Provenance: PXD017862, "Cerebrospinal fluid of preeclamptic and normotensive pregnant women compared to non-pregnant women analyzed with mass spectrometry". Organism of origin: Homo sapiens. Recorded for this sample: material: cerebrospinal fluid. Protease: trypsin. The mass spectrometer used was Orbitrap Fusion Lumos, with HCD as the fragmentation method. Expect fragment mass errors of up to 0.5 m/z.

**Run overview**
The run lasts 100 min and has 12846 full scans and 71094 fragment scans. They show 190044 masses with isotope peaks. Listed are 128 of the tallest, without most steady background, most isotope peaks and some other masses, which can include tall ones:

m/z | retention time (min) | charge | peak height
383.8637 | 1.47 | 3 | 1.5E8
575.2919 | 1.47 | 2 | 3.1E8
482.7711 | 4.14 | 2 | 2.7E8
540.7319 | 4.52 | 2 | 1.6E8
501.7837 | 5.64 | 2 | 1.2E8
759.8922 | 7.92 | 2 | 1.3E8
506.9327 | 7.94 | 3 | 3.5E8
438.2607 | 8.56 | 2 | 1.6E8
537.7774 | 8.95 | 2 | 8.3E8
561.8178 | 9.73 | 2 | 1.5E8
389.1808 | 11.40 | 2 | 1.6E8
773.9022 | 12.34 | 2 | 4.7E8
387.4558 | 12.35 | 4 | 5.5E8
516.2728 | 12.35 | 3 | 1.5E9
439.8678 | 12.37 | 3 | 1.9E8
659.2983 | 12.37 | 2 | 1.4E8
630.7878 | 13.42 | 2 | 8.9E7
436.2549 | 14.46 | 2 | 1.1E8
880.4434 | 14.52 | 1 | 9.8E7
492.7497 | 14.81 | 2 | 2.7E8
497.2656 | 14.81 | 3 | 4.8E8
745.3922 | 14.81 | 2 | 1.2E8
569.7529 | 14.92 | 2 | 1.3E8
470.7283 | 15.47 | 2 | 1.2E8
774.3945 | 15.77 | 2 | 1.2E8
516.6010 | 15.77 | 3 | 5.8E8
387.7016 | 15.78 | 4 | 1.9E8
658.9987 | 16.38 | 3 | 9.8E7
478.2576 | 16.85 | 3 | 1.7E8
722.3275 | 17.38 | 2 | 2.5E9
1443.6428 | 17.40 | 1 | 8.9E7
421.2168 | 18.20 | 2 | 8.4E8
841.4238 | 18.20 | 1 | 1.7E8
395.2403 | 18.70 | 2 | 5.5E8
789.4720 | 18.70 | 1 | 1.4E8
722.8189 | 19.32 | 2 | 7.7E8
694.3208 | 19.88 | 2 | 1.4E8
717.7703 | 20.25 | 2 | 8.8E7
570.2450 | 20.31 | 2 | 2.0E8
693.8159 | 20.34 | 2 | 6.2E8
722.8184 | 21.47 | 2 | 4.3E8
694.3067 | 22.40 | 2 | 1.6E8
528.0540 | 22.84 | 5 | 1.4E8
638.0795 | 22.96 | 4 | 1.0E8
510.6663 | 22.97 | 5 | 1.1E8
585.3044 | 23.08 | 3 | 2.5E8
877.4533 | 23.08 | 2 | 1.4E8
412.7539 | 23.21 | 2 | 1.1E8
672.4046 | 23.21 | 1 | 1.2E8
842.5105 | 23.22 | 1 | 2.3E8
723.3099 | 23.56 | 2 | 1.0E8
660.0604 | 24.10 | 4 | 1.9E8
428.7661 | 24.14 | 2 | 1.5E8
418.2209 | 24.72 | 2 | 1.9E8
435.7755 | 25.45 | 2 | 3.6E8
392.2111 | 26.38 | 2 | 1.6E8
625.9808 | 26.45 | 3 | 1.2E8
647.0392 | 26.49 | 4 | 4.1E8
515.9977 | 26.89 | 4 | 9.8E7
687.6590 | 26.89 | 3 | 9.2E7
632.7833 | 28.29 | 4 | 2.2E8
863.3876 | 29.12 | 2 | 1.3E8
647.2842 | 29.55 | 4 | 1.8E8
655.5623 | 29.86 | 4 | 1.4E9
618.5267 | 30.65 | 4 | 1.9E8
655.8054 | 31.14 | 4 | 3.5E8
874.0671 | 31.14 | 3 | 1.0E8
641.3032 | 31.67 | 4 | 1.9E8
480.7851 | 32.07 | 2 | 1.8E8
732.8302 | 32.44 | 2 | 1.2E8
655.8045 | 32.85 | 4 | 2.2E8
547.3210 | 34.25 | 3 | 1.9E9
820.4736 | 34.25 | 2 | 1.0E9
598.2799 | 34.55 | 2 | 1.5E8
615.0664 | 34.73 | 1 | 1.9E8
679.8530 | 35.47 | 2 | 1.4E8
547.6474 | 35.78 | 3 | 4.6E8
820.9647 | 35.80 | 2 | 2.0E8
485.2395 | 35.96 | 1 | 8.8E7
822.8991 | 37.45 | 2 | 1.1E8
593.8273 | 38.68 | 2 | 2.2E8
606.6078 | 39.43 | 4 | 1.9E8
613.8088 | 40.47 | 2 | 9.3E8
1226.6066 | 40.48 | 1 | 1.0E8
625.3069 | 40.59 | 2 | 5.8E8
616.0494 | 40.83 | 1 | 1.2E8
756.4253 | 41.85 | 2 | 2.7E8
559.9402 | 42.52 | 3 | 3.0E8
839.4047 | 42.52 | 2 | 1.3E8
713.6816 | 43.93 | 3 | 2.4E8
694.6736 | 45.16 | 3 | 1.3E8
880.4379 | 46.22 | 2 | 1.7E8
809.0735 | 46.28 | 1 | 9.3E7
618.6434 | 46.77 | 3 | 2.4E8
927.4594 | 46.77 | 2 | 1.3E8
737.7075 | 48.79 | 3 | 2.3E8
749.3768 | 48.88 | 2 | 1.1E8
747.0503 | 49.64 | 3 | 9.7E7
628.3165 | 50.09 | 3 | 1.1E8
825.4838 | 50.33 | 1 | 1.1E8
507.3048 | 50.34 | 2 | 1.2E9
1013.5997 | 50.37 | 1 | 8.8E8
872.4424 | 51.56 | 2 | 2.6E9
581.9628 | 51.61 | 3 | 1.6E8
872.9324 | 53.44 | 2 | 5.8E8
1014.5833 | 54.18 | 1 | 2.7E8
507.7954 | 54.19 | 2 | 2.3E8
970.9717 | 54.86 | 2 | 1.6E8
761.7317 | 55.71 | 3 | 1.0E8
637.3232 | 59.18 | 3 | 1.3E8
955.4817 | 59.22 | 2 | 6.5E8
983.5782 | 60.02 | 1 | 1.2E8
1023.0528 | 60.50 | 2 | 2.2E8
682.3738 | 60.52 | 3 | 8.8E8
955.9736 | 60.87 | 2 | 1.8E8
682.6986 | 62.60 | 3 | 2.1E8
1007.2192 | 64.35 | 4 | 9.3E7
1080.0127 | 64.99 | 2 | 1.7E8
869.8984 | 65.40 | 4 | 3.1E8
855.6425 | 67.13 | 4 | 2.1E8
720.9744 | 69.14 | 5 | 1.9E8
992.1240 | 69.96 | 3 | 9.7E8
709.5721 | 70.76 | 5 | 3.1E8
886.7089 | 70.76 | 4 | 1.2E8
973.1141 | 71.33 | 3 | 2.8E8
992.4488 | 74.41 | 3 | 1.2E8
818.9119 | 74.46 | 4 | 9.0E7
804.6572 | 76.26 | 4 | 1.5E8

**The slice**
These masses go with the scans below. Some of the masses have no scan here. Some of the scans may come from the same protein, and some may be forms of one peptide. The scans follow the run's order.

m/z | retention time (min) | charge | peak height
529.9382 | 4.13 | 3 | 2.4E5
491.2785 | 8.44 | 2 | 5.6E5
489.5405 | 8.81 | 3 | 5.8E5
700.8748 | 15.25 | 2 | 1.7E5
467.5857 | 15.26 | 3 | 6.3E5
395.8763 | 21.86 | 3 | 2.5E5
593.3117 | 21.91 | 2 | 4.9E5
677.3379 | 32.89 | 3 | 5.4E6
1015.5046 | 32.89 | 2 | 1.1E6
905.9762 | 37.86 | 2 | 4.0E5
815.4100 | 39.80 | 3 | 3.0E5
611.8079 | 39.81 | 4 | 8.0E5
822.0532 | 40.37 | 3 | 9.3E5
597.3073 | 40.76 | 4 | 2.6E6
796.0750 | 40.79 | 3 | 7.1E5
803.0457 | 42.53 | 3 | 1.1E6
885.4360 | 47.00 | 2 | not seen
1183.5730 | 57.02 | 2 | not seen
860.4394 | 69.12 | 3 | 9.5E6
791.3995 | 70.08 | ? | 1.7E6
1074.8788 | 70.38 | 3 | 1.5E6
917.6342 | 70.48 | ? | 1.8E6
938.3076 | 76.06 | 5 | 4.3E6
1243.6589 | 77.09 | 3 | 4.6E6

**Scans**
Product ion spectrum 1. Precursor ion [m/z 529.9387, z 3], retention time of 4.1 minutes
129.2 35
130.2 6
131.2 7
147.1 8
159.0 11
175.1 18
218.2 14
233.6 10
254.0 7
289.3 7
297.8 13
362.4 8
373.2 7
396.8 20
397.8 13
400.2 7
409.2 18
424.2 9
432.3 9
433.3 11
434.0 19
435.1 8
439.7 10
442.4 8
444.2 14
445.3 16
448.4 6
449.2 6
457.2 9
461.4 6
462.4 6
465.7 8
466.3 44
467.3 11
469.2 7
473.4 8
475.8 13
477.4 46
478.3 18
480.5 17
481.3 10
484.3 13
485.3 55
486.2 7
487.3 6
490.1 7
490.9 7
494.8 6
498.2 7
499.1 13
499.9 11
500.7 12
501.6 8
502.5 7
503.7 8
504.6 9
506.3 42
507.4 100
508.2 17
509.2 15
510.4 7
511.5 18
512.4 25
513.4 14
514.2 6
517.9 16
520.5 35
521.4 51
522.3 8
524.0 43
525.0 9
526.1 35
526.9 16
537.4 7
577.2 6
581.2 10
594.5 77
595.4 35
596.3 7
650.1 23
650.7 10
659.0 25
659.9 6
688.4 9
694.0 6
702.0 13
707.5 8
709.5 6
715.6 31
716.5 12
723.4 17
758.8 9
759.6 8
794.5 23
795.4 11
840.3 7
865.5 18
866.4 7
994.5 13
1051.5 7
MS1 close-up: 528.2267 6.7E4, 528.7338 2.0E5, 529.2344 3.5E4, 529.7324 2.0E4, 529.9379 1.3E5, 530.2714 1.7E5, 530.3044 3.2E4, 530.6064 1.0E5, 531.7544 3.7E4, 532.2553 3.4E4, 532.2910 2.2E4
Interpreted peaks: a(2) at 131.2, y(1) at 175.1, b(6)++ or y(5)++ at 297.8, b(7)++ or y(6)++ at 362.4, b(4) at 400.2, y(3) at 409.2, y(8)++ or b(9)++ at 433.3, y(4) at 466.3, y(4) M+1 at 467.3, y(13)+++ at 477.4, y(14)+++ at 506.3, precursor-H2O+++ at 524.0, y(10)++ at 526.1, b(5) at 537.4, y(5) at 594.5, y(5) M+1 at 595.4, y(12)++ at 659.0, b(14)++ at 707.5, y(13)++ at 715.6, b(7) or y(6) at 723.4, y(7) or b(8) at 794.5, y(8) or b(9) at 865.5, b(10) or y(9) at 994.5, y(10) at 1051.5
What it could be: {"ASLQHGQ[Deamidated]AAEKGPHR": "moderate", "ASLQ[Deamidated]HGQAAEKGPHR": "very low"}
The fragments leave the site open.
Source protein: Golgi-associated kinase 1B (GASK1B, Q6UWH4)

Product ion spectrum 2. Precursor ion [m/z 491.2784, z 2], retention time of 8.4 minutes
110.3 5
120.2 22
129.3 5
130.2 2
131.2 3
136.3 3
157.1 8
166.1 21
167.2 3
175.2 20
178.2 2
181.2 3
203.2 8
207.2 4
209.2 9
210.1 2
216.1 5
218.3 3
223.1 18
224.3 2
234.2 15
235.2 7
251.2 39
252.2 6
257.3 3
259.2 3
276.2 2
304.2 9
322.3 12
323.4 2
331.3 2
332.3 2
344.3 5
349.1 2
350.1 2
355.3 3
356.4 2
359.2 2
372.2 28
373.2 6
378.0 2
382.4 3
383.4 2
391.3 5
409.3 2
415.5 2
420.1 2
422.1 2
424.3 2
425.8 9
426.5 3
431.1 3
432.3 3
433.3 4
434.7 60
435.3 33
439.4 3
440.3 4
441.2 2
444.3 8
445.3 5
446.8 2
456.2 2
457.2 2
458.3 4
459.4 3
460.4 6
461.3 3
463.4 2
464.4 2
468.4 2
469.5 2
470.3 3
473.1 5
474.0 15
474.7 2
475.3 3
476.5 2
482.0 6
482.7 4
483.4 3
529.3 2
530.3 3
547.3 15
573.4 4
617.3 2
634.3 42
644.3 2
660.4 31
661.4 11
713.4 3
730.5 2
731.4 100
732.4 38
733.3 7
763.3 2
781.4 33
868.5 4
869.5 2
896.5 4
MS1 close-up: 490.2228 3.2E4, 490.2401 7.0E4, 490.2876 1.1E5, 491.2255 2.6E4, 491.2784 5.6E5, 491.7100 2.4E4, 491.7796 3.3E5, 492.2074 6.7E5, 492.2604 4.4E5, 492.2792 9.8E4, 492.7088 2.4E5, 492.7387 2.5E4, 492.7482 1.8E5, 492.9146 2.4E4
Interpreted peaks: y(1)-H2O at 157.1, y(1) at 175.2, a(2) at 223.1, b(2)-NH3 at 234.2, b(2) at 251.2, b(3)-H2O at 304.2, b(3) at 322.3, y(3)-H2O at 355.3, b(4)-H2O at 391.3, b(4) at 409.3, y(8)-H2O++ at 425.8, y(8)++ at 434.7, y(4) at 444.3, y(5) at 573.4, y(6) at 660.4, y(6) M+1 at 661.4, y(7) at 731.4, y(7) M+1 at 732.4, y(8) at 868.5, y(8) M+1 at 869.5
What it could be: {"IHASQ[Deamidated]AVVR": "very high"}
Source protein: Cell adhesion molecule 4 (CADM4, Q8NFZ8)

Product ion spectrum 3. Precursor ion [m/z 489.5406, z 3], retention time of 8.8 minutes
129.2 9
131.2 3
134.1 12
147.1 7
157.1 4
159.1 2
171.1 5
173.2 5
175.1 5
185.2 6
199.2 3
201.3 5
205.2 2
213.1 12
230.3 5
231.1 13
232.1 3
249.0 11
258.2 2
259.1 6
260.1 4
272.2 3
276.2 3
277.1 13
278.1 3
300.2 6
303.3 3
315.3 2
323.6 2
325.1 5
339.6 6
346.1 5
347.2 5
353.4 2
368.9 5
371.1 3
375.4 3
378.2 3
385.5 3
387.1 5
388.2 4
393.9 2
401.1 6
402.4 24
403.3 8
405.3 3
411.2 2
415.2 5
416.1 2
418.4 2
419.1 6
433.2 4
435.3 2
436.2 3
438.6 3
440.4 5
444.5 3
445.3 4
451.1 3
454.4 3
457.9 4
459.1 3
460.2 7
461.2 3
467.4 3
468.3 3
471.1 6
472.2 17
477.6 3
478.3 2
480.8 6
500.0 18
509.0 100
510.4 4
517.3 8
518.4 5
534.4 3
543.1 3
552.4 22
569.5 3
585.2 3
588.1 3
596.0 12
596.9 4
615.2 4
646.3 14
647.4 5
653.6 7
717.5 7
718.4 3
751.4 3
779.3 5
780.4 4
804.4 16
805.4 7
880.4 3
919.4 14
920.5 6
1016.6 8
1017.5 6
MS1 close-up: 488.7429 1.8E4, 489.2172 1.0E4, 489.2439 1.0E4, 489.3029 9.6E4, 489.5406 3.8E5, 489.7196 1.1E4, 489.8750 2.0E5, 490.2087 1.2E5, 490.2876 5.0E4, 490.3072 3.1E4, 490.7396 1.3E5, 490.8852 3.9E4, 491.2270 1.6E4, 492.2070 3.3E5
Interpreted peaks: no assignments
What it could be: no confident match

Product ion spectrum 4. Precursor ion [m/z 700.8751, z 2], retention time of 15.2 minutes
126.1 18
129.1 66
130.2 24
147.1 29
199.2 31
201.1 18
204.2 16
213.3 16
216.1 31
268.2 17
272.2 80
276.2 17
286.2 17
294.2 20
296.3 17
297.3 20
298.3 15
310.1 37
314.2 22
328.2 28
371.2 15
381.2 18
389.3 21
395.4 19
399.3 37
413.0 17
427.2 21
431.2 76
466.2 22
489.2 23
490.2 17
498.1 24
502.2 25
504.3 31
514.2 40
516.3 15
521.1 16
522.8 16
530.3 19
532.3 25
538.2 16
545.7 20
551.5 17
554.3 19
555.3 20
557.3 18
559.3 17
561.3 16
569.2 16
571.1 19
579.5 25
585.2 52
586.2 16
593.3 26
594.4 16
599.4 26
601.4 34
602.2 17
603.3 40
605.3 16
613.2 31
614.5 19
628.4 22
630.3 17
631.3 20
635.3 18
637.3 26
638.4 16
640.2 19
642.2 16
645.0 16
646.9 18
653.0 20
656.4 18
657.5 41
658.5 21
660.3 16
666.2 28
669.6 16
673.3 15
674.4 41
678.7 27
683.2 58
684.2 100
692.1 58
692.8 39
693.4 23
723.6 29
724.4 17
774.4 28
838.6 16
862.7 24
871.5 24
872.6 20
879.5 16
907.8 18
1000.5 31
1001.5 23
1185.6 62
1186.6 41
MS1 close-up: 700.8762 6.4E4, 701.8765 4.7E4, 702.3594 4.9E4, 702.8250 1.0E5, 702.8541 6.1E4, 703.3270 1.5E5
Interpreted peaks: y(1)-H2O at 129.1, y(1) at 147.1, b(2)-NH3 at 199.2, b(2) at 216.1, y(2)-H2O at 276.2, y(2) at 294.2, y(3) at 395.4, y(4) at 466.2, a(5) at 502.2, b(5) at 530.3, y(5) at 579.5, y(10)++ at 593.3, y(11)++ at 657.5, precursor-H2O++ at 692.1, y(7) at 871.5, y(8) at 1000.5, y(8) M+1 at 1001.5, y(10) at 1185.6, y(10) M+1 at 1186.6
What it could be: {"SKGKEEYIATFK": "very high"}
Source protein: Neurexin-1 (NRXN1, Q9ULB1)

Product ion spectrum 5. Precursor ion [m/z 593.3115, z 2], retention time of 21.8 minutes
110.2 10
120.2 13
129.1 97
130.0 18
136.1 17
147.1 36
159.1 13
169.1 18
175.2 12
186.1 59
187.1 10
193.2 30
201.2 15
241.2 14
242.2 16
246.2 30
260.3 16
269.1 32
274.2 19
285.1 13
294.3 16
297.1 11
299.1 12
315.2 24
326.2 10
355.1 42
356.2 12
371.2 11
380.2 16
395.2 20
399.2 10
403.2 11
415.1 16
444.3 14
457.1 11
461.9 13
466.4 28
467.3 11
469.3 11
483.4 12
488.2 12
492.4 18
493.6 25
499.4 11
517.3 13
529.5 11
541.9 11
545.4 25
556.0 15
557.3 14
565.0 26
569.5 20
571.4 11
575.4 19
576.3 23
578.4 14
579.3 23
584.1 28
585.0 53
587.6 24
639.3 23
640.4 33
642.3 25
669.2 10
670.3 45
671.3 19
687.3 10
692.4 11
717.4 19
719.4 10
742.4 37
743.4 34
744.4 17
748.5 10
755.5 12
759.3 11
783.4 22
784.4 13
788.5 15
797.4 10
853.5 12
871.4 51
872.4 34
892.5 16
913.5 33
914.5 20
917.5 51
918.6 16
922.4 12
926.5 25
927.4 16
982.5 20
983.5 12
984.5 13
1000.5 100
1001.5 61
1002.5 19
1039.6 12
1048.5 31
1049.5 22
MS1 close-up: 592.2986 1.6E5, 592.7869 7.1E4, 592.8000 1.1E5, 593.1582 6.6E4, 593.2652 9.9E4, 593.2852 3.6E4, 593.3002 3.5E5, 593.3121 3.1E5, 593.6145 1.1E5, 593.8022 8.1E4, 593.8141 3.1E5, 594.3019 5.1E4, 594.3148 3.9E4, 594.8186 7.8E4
Against scan 4, the neutral mass is about 215.13 Da lighter. Recurring here: that scan's y(1), y(2), y(3), y(4), y(5), y(7) and y(8). Moved by the same mass: scan 4's b(5) to 315.2 (b(3) here).
Interpreted peaks: imm F at 120.2, y(1)-H2O at 129.1, imm Y at 136.1, y(1) at 147.1, b(2)-NH3 at 169.1, b(2) at 186.1, y(2) at 294.3, b(3)-H2O at 297.1, b(3) at 315.2, y(3) at 395.2, b(4) at 444.3, y(4) at 466.4, y(4) M+1 at 467.3, y(9)++ at 565.0, y(5) at 579.3, y(6) at 742.4, y(7)-H2O at 853.5, y(7) at 871.4, y(7) M+1 at 872.4, b(8) at 892.5, y(8)-H2O at 982.5, y(8) at 1000.5, y(8) M+1 at 1001.5, b(9) at 1039.6
What it could be: {"GKEEYIATFK": "very high"}
Source protein: Neurexin-1 (NRXN1, Q9ULB1)

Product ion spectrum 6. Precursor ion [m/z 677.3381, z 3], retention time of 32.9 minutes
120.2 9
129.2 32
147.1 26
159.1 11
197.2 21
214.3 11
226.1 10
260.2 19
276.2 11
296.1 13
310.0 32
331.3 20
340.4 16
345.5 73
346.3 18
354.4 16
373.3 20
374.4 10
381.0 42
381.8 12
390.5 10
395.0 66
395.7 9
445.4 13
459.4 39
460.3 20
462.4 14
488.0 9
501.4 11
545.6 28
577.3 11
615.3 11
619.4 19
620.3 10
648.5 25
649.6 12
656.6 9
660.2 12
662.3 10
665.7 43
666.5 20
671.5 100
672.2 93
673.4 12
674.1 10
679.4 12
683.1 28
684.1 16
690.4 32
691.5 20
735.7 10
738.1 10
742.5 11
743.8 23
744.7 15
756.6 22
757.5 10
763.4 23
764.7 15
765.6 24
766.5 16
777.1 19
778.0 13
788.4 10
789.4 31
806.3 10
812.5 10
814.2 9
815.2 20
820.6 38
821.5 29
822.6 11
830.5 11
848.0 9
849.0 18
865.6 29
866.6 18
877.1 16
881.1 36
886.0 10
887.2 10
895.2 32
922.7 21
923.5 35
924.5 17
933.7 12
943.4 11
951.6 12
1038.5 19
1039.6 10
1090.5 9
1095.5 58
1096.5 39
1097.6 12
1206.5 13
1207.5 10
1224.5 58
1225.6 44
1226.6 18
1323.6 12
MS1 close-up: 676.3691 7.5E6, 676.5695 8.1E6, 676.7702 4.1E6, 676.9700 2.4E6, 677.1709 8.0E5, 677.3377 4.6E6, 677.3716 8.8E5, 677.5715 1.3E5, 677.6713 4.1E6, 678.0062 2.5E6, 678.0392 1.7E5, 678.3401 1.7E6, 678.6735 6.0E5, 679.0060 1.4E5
Interpreted peaks: imm F at 120.2, y(1)-H2O at 129.2, y(1) at 147.1, a(2) at 214.3, y(2) at 260.2, b(6)++ at 354.4, y(3) at 373.3, b(8)-H2O++ at 459.4, y(7)++ at 462.4, y(4) at 501.4, y(5) at 648.5, y(5) M+1 at 649.6, y(11)++ at 662.3, precursor-H2O+++ at 671.5, a(6) at 679.4, b(6)-NH3 at 690.4, y(6) at 763.4, b(13)++ at 765.6, b(7)-NH3 at 789.4, b(15)-H2O++ at 877.1, b(15)++ or y(15)-H2O++ at 886.0, y(15)++ at 895.2, y(7) at 923.5, y(7) M+1 at 924.5, y(16)++ at 951.6, y(8) at 1038.5, y(8) M+1 at 1039.6, y(9) at 1095.5, y(9) M+1 at 1096.5, y(10) at 1224.5, y(10) M+1 at 1225.6, y(11) at 1323.6
What it could be: {"QLKEHAVEGDC[Carbamidomethyl]DFQLLK": "very high"}
Source protein: Alpha-2-HS-glycoprotein (AHSG, P02765)

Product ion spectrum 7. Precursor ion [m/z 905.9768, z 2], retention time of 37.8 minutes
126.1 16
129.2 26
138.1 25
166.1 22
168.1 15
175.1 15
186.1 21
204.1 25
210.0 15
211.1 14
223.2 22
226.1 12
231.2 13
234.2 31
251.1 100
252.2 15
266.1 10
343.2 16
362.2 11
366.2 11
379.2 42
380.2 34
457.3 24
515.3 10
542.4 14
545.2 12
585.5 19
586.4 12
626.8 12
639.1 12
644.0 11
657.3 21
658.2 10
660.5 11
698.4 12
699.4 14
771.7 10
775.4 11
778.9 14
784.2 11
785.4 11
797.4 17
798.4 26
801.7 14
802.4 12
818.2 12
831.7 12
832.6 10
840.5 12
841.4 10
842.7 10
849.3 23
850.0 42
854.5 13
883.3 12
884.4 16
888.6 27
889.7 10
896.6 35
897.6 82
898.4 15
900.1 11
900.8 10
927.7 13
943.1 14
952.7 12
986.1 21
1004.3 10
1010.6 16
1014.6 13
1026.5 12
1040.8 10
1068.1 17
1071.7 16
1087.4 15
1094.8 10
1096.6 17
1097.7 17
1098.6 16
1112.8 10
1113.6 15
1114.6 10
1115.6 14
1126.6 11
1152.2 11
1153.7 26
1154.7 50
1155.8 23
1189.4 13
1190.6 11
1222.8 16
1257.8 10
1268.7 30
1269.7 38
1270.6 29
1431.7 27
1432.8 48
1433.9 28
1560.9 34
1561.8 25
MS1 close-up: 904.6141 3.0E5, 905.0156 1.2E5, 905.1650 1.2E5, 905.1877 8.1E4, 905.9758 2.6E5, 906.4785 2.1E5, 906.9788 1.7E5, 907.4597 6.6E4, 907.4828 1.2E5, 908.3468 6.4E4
Interpreted peaks: y(1) at 175.1, a(2) at 223.2, b(2) at 251.1, y(3) at 343.2, b(3)-NH3 at 362.2, b(3) at 379.2, y(4) at 457.3, b(4) at 542.4, b(5) at 657.3, b(5) M+1 at 658.2, y(6) at 699.4, y(7) at 798.4, y(8) at 897.6, y(8) M+1 at 898.4, y(9) at 1010.6, y(10) at 1097.7, y(11) at 1154.7, y(11) M+1 at 1155.8, y(12) at 1269.7, y(12) M+1 at 1270.6, y(13) at 1432.8, y(13) M+1 at 1433.9, y(14) at 1560.9, y(14) M+1 at 1561.8
What it could be: {"LHQYDGSIVVIQ[Deamidated]NPAR": "moderate"}
Source protein: Cell adhesion molecule 4 (CADM4, Q8NFZ8), if the peptide is right

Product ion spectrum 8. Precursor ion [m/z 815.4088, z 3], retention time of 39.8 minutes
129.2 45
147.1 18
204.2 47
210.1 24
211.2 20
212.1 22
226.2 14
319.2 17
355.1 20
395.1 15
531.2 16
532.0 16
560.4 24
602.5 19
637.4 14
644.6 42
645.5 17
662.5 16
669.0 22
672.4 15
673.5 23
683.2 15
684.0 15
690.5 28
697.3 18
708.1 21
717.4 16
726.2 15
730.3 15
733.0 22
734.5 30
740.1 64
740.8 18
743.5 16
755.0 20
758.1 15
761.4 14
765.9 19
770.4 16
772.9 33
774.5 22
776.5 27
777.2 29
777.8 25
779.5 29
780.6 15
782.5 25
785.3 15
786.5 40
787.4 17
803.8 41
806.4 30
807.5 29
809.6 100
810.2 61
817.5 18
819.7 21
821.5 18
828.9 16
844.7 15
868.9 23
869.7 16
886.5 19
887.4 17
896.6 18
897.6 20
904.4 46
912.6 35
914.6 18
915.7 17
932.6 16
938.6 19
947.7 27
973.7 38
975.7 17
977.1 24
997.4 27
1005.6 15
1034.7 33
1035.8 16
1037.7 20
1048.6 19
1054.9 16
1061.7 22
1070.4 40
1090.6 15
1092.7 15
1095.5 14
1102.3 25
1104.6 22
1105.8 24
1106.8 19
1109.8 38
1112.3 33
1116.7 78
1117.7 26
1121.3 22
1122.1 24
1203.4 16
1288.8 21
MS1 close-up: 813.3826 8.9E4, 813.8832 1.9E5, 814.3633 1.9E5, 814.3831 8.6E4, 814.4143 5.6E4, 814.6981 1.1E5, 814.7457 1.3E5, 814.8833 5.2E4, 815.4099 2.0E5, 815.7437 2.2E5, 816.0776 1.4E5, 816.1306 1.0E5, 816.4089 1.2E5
Compared with scan 6, the neutral mass is about 414.21 Da heavier. Recurring here: scan 6's b(13)++ and y(1). Shifted by that mass, divided by the ion's charge: scan 6's y(7)++ to 669.0 (y(11)++ here).
Interpreted peaks: y(1)-H2O at 129.2, y(1) at 147.1, y(2) at 204.2, b(2)-NH3 at 226.2, y(3) at 319.2, y(5) at 560.4, b(5) at 637.4, y(11)++ at 669.0, y(6) at 673.5, b(6)-H2O at 690.5, y(13)++ at 755.0, b(13)++ at 765.9, y(20)+++ at 772.9, y(7) at 786.5, y(7) M+1 at 787.4, precursor-H2O+++ at 809.6, y(14)++ at 819.7, y(15)++ at 868.9, b(15)++ at 886.5, y(16)++ at 904.4, y(8) at 914.6, y(18)++ at 1037.7, y(9) at 1061.7, b(19)-H2O++ at 1112.3, b(19)++ at 1121.3
What it could be: {"Q[Deamidated]LKEHAVEGDC[Carbamidomethyl]DFQLLKLDGK": "very high"}
Source protein: Alpha-2-HS-glycoprotein (AHSG, P02765)

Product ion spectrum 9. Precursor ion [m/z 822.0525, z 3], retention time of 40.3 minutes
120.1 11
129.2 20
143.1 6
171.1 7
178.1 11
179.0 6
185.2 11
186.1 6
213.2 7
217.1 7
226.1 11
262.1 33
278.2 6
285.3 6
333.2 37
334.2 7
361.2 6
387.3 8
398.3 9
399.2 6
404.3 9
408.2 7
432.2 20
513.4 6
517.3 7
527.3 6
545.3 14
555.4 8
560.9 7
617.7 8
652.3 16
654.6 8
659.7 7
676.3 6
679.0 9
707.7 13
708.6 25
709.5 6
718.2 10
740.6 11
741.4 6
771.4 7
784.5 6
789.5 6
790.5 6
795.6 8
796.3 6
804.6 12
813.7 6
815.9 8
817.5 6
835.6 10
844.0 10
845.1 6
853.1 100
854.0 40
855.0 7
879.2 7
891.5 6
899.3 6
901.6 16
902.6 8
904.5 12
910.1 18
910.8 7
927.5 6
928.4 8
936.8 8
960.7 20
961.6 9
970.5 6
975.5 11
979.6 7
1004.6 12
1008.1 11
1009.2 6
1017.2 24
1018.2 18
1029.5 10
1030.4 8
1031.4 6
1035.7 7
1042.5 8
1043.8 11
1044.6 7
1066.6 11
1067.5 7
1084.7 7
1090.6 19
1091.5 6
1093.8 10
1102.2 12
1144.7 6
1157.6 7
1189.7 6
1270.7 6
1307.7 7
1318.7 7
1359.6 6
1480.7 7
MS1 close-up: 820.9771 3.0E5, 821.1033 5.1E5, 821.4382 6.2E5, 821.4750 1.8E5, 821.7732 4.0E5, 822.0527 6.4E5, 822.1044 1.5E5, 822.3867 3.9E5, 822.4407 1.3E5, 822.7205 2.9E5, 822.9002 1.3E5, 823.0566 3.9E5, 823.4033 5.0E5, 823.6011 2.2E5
Interpreted peaks: imm F at 120.1, y(1)-H2O at 129.2, b(2) at 262.1, y(4)++ at 278.2, b(3) at 333.2, y(3) at 408.2, b(4) at 432.2, a(5) at 517.3, b(5)-H2O at 527.3, b(5) at 545.3, y(4) at 555.4, y(11)++ at 654.6, b(13)++ at 718.2, y(13)++ at 740.6, y(14)++ at 804.6, y(15)-H2O++ at 844.0, y(15)++ at 853.1, b(17)++ at 891.5, y(16)++ at 910.1, y(8) at 928.4, y(17)++ at 960.7, y(18)-H2O++ at 1008.1, y(18)++ at 1017.2, y(9) at 1029.5, y(9) M+1 at 1030.4, b(10) at 1042.5, y(19)++ at 1066.6, y(20)++ at 1102.2, b(11) at 1157.6, y(11) at 1307.7
What it could be: {"FNAVLTNPQGDYDTSTGKFTC[Carbamidomethyl]K": "very high"}
Source protein: Complement C1q subcomponent subunit C (C1QC, P02747)

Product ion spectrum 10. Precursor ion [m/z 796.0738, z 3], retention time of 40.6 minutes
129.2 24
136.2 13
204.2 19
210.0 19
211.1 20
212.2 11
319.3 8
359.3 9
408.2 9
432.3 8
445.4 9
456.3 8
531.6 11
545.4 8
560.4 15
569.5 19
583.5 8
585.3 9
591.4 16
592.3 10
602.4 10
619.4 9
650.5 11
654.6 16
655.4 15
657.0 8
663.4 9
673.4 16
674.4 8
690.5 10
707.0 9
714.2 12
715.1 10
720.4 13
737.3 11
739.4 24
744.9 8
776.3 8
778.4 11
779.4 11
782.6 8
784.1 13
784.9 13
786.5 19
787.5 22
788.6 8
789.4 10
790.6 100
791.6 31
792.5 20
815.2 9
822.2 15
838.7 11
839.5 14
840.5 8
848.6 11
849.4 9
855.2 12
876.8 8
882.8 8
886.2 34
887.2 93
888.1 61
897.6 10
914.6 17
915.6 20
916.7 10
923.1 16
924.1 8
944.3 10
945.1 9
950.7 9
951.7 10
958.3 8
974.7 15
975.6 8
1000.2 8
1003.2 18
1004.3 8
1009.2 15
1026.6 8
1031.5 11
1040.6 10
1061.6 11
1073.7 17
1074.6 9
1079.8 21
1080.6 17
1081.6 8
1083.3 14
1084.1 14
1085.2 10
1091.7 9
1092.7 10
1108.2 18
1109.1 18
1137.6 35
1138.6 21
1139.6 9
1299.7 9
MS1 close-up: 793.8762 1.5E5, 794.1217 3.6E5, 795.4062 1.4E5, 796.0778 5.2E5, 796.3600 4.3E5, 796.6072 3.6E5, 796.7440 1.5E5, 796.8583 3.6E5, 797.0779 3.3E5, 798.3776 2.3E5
Relative to scan 8, this peptide measures about 58.01 Da lighter. Shared peaks include that scan's y(2), y(3), y(5), y(6), y(7), y(8) and y(9). Shifted by that mass, divided by the ion's charge: that scan's y(18)++ to 1009.2.
Interpreted peaks: y(2) at 204.2, y(3) at 319.3, y(4) at 432.3, y(5) at 560.4, b(5)-NH3 at 619.4, b(12)++ at 663.4, y(6) at 673.4, y(6) M+1 at 674.4, y(7) at 786.5, y(8) at 914.6, y(18)-H2O++ at 1000.2, y(18)++ at 1009.2, y(9) at 1061.6
What it could be: {"QLKEHAVEGDCDFQLLKLDGK": "very high"}
Source protein: Alpha-2-HS-glycoprotein (AHSG, P02765)

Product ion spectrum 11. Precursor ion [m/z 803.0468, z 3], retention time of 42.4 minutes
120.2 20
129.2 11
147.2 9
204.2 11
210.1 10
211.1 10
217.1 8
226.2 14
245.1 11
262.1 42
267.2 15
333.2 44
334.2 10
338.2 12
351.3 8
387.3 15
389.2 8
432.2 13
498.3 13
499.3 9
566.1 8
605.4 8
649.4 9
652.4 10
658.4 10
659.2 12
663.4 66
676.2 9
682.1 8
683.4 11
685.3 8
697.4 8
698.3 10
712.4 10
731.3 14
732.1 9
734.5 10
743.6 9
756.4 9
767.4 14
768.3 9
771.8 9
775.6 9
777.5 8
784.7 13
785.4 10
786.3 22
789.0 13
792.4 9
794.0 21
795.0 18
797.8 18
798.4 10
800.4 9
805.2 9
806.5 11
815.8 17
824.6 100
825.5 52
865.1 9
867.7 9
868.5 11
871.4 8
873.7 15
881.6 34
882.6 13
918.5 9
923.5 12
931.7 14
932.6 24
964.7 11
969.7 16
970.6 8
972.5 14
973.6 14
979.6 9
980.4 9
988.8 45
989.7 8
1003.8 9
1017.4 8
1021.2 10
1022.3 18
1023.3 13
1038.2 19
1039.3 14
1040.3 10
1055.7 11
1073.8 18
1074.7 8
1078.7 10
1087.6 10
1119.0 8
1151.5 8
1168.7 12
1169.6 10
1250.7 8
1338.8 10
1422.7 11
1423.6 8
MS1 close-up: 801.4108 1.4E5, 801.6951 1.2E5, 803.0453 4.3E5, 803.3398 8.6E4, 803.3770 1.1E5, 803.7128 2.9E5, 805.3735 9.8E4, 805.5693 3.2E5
Compared with scan 9, the neutral mass is about 57.02 Da lighter. Recurring here: that scan's b(2), b(3) and b(4). Shifted by that mass: that scan's y(3) to 351.3, y(4) to 498.3, y(8) to 871.4, y(9) to 972.5, y(11) to 1250.7.
Interpreted peaks: imm F at 120.2, y(1) at 147.2, b(2)-NH3 at 245.1, b(2) at 262.1, b(3) at 333.2, y(3) at 351.3, b(4) at 432.2, y(4) at 498.3, y(6) or y(12)++ at 683.4, y(15)++ at 824.6, y(8) at 871.4, y(16)++ at 881.6, y(9) at 972.5, y(18)++ at 988.8, y(19)++ at 1038.2, y(20)++ at 1073.8, y(10) at 1087.6, y(11) at 1250.7, y(13) at 1422.7, y(13) M+1 at 1423.6
What it could be: {"FNAVLTNPQGDYDTSTGKFTCK": "very high"}
Source protein: Complement C1q subcomponent subunit C (C1QC, P02747)

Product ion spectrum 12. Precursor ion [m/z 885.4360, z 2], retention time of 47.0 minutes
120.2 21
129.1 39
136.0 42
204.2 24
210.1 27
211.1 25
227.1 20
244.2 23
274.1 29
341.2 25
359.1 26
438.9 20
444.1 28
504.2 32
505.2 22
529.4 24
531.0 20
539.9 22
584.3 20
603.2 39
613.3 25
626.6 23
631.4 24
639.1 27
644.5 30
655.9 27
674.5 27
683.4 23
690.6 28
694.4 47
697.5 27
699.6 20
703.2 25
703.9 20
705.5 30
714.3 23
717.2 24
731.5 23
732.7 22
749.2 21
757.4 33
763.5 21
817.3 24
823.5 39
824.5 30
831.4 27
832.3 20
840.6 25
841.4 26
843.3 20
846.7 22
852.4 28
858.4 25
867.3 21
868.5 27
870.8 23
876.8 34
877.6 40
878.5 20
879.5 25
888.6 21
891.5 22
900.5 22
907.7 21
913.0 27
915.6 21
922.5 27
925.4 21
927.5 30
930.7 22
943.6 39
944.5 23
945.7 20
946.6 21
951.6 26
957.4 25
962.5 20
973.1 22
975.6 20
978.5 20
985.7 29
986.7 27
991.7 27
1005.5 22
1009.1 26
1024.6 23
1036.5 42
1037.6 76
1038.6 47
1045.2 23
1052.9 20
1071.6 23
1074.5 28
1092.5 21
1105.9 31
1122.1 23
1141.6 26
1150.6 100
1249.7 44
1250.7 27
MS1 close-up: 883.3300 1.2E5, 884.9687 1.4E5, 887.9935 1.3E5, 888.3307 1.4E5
Interpreted peaks: imm Y at 136.0, b(3)-NH3 at 341.2, b(4)-NH3 at 504.2, b(5)-NH3 at 603.2, y(6) at 694.4, y(7) at 823.5, b(7)-NH3 at 831.4, precursor-H2O++ at 876.8, y(8) at 922.5, y(9) at 1037.6, y(9) M+1 at 1038.6, y(10) at 1150.6, y(11) at 1249.7, y(11) M+1 at 1250.7
What it could be: {"QTQYVLDVQ[Deamidated]YSPTAR": "very high"}
Source protein: Cell adhesion molecule 4 (CADM4, Q8NFZ8)

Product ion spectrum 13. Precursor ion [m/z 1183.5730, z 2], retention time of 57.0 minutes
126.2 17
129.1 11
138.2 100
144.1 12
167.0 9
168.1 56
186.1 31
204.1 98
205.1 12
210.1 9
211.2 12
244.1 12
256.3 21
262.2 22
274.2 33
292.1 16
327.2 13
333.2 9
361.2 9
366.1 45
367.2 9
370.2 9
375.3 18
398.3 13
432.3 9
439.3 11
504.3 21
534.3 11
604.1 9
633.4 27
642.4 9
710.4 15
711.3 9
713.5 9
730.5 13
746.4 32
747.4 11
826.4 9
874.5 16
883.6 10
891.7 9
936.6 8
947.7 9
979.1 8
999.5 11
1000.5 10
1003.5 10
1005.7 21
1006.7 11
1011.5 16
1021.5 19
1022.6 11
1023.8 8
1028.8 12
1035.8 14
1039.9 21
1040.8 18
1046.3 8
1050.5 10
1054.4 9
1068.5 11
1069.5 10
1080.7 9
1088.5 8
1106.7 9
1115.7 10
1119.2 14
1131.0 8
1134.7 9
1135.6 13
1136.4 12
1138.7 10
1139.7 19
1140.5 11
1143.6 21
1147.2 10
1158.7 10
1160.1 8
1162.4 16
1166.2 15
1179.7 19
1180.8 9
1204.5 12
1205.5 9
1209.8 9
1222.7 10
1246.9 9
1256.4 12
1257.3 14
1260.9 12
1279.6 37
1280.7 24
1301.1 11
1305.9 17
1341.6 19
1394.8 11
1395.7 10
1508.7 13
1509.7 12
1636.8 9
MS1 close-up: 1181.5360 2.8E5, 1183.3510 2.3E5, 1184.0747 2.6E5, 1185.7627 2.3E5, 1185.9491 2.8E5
Interpreted peaks: b(3) at 256.3, y(2) at 262.2, b(4) at 327.2, y(3) at 375.3, b(5) at 398.3, y(4) at 504.3, y(5) at 633.4, b(7)-NH3 at 642.4, b(8)-NH3 at 713.5, b(8) at 730.5, y(6) at 746.4, y(6) M+1 at 747.4, y(7) at 874.5, y(8)-H2O at 1003.5, y(8) at 1021.5, y(8) M+1 at 1022.6, y(9) at 1135.6, y(10) at 1222.7, y(11) at 1279.6, y(11) M+1 at 1280.7, y(12) at 1394.8, y(12) M+1 at 1395.7, y(13) at 1508.7, y(13) M+1 at 1509.7, y(14) at 1636.8
What it could be: {"AALAAFNAQNN[Deamidated]GSNFQLEEISR": "high"}
Source protein: Alpha-2-HS-glycoprotein (AHSG, P02765)

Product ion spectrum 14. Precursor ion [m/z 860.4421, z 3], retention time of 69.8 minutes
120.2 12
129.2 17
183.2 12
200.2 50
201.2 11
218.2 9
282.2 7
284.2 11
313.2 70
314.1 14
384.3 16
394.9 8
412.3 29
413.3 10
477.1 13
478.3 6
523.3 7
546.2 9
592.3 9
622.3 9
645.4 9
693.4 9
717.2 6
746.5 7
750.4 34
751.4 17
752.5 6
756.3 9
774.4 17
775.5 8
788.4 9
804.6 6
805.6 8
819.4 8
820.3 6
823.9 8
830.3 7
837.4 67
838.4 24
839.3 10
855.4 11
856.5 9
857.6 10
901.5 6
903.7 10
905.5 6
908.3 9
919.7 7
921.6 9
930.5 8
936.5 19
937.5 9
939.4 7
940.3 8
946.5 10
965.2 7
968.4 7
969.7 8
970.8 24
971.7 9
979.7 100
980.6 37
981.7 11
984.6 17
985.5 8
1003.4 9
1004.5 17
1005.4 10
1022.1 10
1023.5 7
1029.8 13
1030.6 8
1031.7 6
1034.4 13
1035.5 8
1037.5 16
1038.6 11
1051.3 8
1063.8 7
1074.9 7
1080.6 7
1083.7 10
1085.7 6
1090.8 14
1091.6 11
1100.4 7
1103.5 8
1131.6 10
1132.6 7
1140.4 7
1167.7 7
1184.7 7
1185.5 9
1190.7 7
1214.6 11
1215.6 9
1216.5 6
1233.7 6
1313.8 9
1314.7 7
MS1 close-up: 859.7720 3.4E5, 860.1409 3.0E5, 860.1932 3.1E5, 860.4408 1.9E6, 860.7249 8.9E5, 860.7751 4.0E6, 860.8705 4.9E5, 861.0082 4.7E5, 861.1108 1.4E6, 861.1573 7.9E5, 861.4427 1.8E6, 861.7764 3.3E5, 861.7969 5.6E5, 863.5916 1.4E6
Interpreted peaks: imm F at 120.2, y(1)-H2O at 129.2, b(2) or y(2)-H2O at 200.2, y(2) at 218.2, b(3) at 313.2, a(4) at 384.3, b(4) at 412.3, b(4) M+1 at 413.3, y(4) at 477.1, y(5) at 592.3, b(6) at 622.3, y(6) at 693.4, y(7) at 750.4, y(7) M+1 at 751.4, y(14)++ at 788.4, y(8)-H2O at 819.4, y(8) at 837.4, y(8) M+1 at 838.4, b(9) at 903.7, y(9) at 936.5, y(9) M+1 at 937.5, y(18)++ at 979.7, b(10) at 1004.5, b(10) M+1 at 1005.4, y(10) at 1037.5, y(10) M+1 at 1038.6, b(11) at 1167.7, y(11) at 1184.7, y(22)++ at 1190.7
What it could be: {"AQLVPLPPSTYVEFTVSGTDC[Carbamidomethyl]VAK": "very high"}
Source protein: Alpha-2-HS-glycoprotein (AHSG, P02765)

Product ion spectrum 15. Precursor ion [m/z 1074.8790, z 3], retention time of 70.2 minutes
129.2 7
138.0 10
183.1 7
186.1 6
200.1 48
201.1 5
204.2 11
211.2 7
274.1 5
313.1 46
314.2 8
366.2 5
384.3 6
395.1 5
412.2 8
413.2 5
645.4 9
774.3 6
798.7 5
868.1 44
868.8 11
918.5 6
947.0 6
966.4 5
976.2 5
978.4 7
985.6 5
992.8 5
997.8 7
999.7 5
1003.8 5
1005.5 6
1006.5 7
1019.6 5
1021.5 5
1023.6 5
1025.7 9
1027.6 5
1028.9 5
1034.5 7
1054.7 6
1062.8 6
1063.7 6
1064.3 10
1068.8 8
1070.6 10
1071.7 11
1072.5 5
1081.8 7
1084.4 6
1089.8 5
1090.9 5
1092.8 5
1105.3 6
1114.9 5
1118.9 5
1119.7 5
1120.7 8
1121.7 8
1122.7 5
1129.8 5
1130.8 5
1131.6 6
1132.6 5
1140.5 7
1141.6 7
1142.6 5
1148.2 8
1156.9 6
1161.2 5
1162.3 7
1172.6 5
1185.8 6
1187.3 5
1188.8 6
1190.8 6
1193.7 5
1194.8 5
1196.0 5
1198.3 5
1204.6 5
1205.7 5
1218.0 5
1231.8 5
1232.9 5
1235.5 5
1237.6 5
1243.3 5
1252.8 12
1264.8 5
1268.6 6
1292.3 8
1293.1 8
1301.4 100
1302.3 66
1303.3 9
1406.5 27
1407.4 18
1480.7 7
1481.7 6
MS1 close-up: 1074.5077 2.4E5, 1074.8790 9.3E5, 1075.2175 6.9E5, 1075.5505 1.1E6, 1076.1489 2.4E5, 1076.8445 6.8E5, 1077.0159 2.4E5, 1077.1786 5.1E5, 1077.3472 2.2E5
Relative to scan 14, this peptide measures about 643.31 Da heavier. Recurring here: that scan's b(3) and b(4). Shifted by that mass, divided by the ion's charge: scan 14's y(4) to 1120.7 (y(11) here), y(5) to 1235.5 (y(12) here), y(8) to 1480.7 (y(15) here), y(18)++ to 1301.4 (y(25)++ here).
Interpreted peaks: b(2) at 200.1, b(3) at 313.1, b(4) at 412.2, y(25)+++ at 868.1, y(9) at 918.5, precursor-H2O+++ at 1068.8, y(11) at 1120.7, y(12) at 1235.5, y(24)++ or b(24)++ at 1252.8, y(25)++ at 1301.4, y(27)++ at 1406.5, y(15) at 1480.7, y(15) M+1 at 1481.7
What it could be: {"AQLVPLPPSTYVEFTVSGTDCVAKEATEAAK": "high"}
Source protein: Alpha-2-HS-glycoprotein (AHSG, P02765)

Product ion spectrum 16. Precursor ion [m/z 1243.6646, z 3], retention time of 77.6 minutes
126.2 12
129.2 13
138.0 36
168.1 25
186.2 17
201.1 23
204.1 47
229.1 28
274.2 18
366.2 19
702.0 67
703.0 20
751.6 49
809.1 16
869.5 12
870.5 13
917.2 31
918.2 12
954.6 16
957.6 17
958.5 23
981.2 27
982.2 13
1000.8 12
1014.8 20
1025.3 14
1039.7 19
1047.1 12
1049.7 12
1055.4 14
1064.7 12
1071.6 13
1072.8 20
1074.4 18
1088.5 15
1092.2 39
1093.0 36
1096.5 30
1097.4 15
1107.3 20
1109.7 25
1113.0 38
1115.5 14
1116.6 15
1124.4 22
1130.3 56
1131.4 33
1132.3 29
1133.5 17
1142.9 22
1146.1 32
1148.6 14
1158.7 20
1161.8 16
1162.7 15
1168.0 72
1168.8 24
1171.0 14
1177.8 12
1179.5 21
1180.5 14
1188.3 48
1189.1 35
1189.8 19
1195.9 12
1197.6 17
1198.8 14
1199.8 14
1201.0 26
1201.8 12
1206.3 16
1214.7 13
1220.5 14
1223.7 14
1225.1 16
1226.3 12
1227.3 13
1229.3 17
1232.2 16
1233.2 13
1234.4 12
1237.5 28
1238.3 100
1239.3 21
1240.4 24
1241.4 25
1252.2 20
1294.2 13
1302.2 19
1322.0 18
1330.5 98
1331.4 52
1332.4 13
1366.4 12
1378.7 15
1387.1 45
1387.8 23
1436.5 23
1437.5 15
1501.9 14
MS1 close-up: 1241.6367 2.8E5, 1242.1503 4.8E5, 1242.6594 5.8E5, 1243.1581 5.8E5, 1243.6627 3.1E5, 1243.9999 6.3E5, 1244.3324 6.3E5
Interpreted peaks: a(2) at 201.1, b(2) at 229.1, y(13)++ at 702.0, y(14)++ at 751.6, y(15)++ at 809.1, y(17)++ at 917.2, b(9) at 957.6, y(18)++ at 981.2, y(20)++ at 1088.5, y(31)+++ at 1096.5, y(32)+++ at 1130.3, y(33)+++ at 1168.0, y(22)++ at 1188.3, b(24)++ at 1294.2, y(25)++ at 1330.5, y(26)++ at 1387.1, y(27)++ at 1436.5, y(14) at 1501.9
What it could be: {"EVLTGNDEVIGQVLSTLKSEDVPYTAALTAVRPSR": "high"}
Source protein: V-type proton ATPase subunit S1 (ATP6AP1, Q15904)

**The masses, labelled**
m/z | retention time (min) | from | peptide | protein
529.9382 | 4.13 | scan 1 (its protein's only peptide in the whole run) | ASLQHGQ[Deamidated]AAEKGPHR (site uncertain) | GASK1B (rests on one peptide)
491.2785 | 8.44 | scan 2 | IHASQ[Deamidated]AVVR | CADM4
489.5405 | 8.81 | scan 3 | unassigned | -
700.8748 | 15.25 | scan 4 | SKGKEEYIATFK | NRXN1
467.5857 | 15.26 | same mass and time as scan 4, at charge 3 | SKGKEEYIATFK | NRXN1
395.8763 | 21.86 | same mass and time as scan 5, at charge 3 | GKEEYIATFK | NRXN1
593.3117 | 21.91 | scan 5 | GKEEYIATFK | NRXN1
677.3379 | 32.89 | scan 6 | QLKEHAVEGDC[Carbamidomethyl]DFQLLK | AHSG
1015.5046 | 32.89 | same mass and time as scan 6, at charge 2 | QLKEHAVEGDC[Carbamidomethyl]DFQLLK | AHSG
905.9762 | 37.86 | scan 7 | LHQYDGSIVVIQ[Deamidated]NPAR (uncertain) | CADM4, if the peptide is right
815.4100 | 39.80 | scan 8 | Q[Deamidated]LKEHAVEGDC[Carbamidomethyl]DFQLLKLDGK | AHSG
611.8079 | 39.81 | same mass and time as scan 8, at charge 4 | Q[Deamidated]LKEHAVEGDC[Carbamidomethyl]DFQLLKLDGK | AHSG
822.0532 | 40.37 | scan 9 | FNAVLTNPQGDYDTSTGKFTC[Carbamidomethyl]K | C1QC
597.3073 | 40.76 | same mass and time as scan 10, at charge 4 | QLKEHAVEGDCDFQLLKLDGK | AHSG
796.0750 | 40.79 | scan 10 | QLKEHAVEGDCDFQLLKLDGK | AHSG
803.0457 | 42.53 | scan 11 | FNAVLTNPQGDYDTSTGKFTCK | C1QC
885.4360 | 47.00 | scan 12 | QTQYVLDVQ[Deamidated]YSPTAR | CADM4
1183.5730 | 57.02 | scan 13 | AALAAFNAQNN[Deamidated]GSNFQLEEISR | AHSG
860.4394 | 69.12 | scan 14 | AQLVPLPPSTYVEFTVSGTDC[Carbamidomethyl]VAK | AHSG
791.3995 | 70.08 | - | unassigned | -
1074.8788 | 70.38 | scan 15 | AQLVPLPPSTYVEFTVSGTDCVAKEATEAAK | AHSG
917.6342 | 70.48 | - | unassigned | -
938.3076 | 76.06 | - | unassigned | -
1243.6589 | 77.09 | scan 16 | EVLTGNDEVIGQVLSTLKSEDVPYTAALTAVRPSR | ATP6AP1

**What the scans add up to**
- Scans 2 and 12: 2 peptides of Cell adhesion molecule 4 (CADM4, Q8NFZ8). These scans cover residues 213-236 of its 388 residues. Scan 7 may belong here too.
- Scans 4 and 5: 2 peptides of Neurexin-1 (NRXN1, Q9ULB1). These scans cover residues 276-287 of its 1477 residues.
- Scans 6, 8, 10, 13, 14 and 15: 5 peptides of Alpha-2-HS-glycoprotein (AHSG, P02765). These scans cover residues 104-124 and 166-218 of its 367 residues.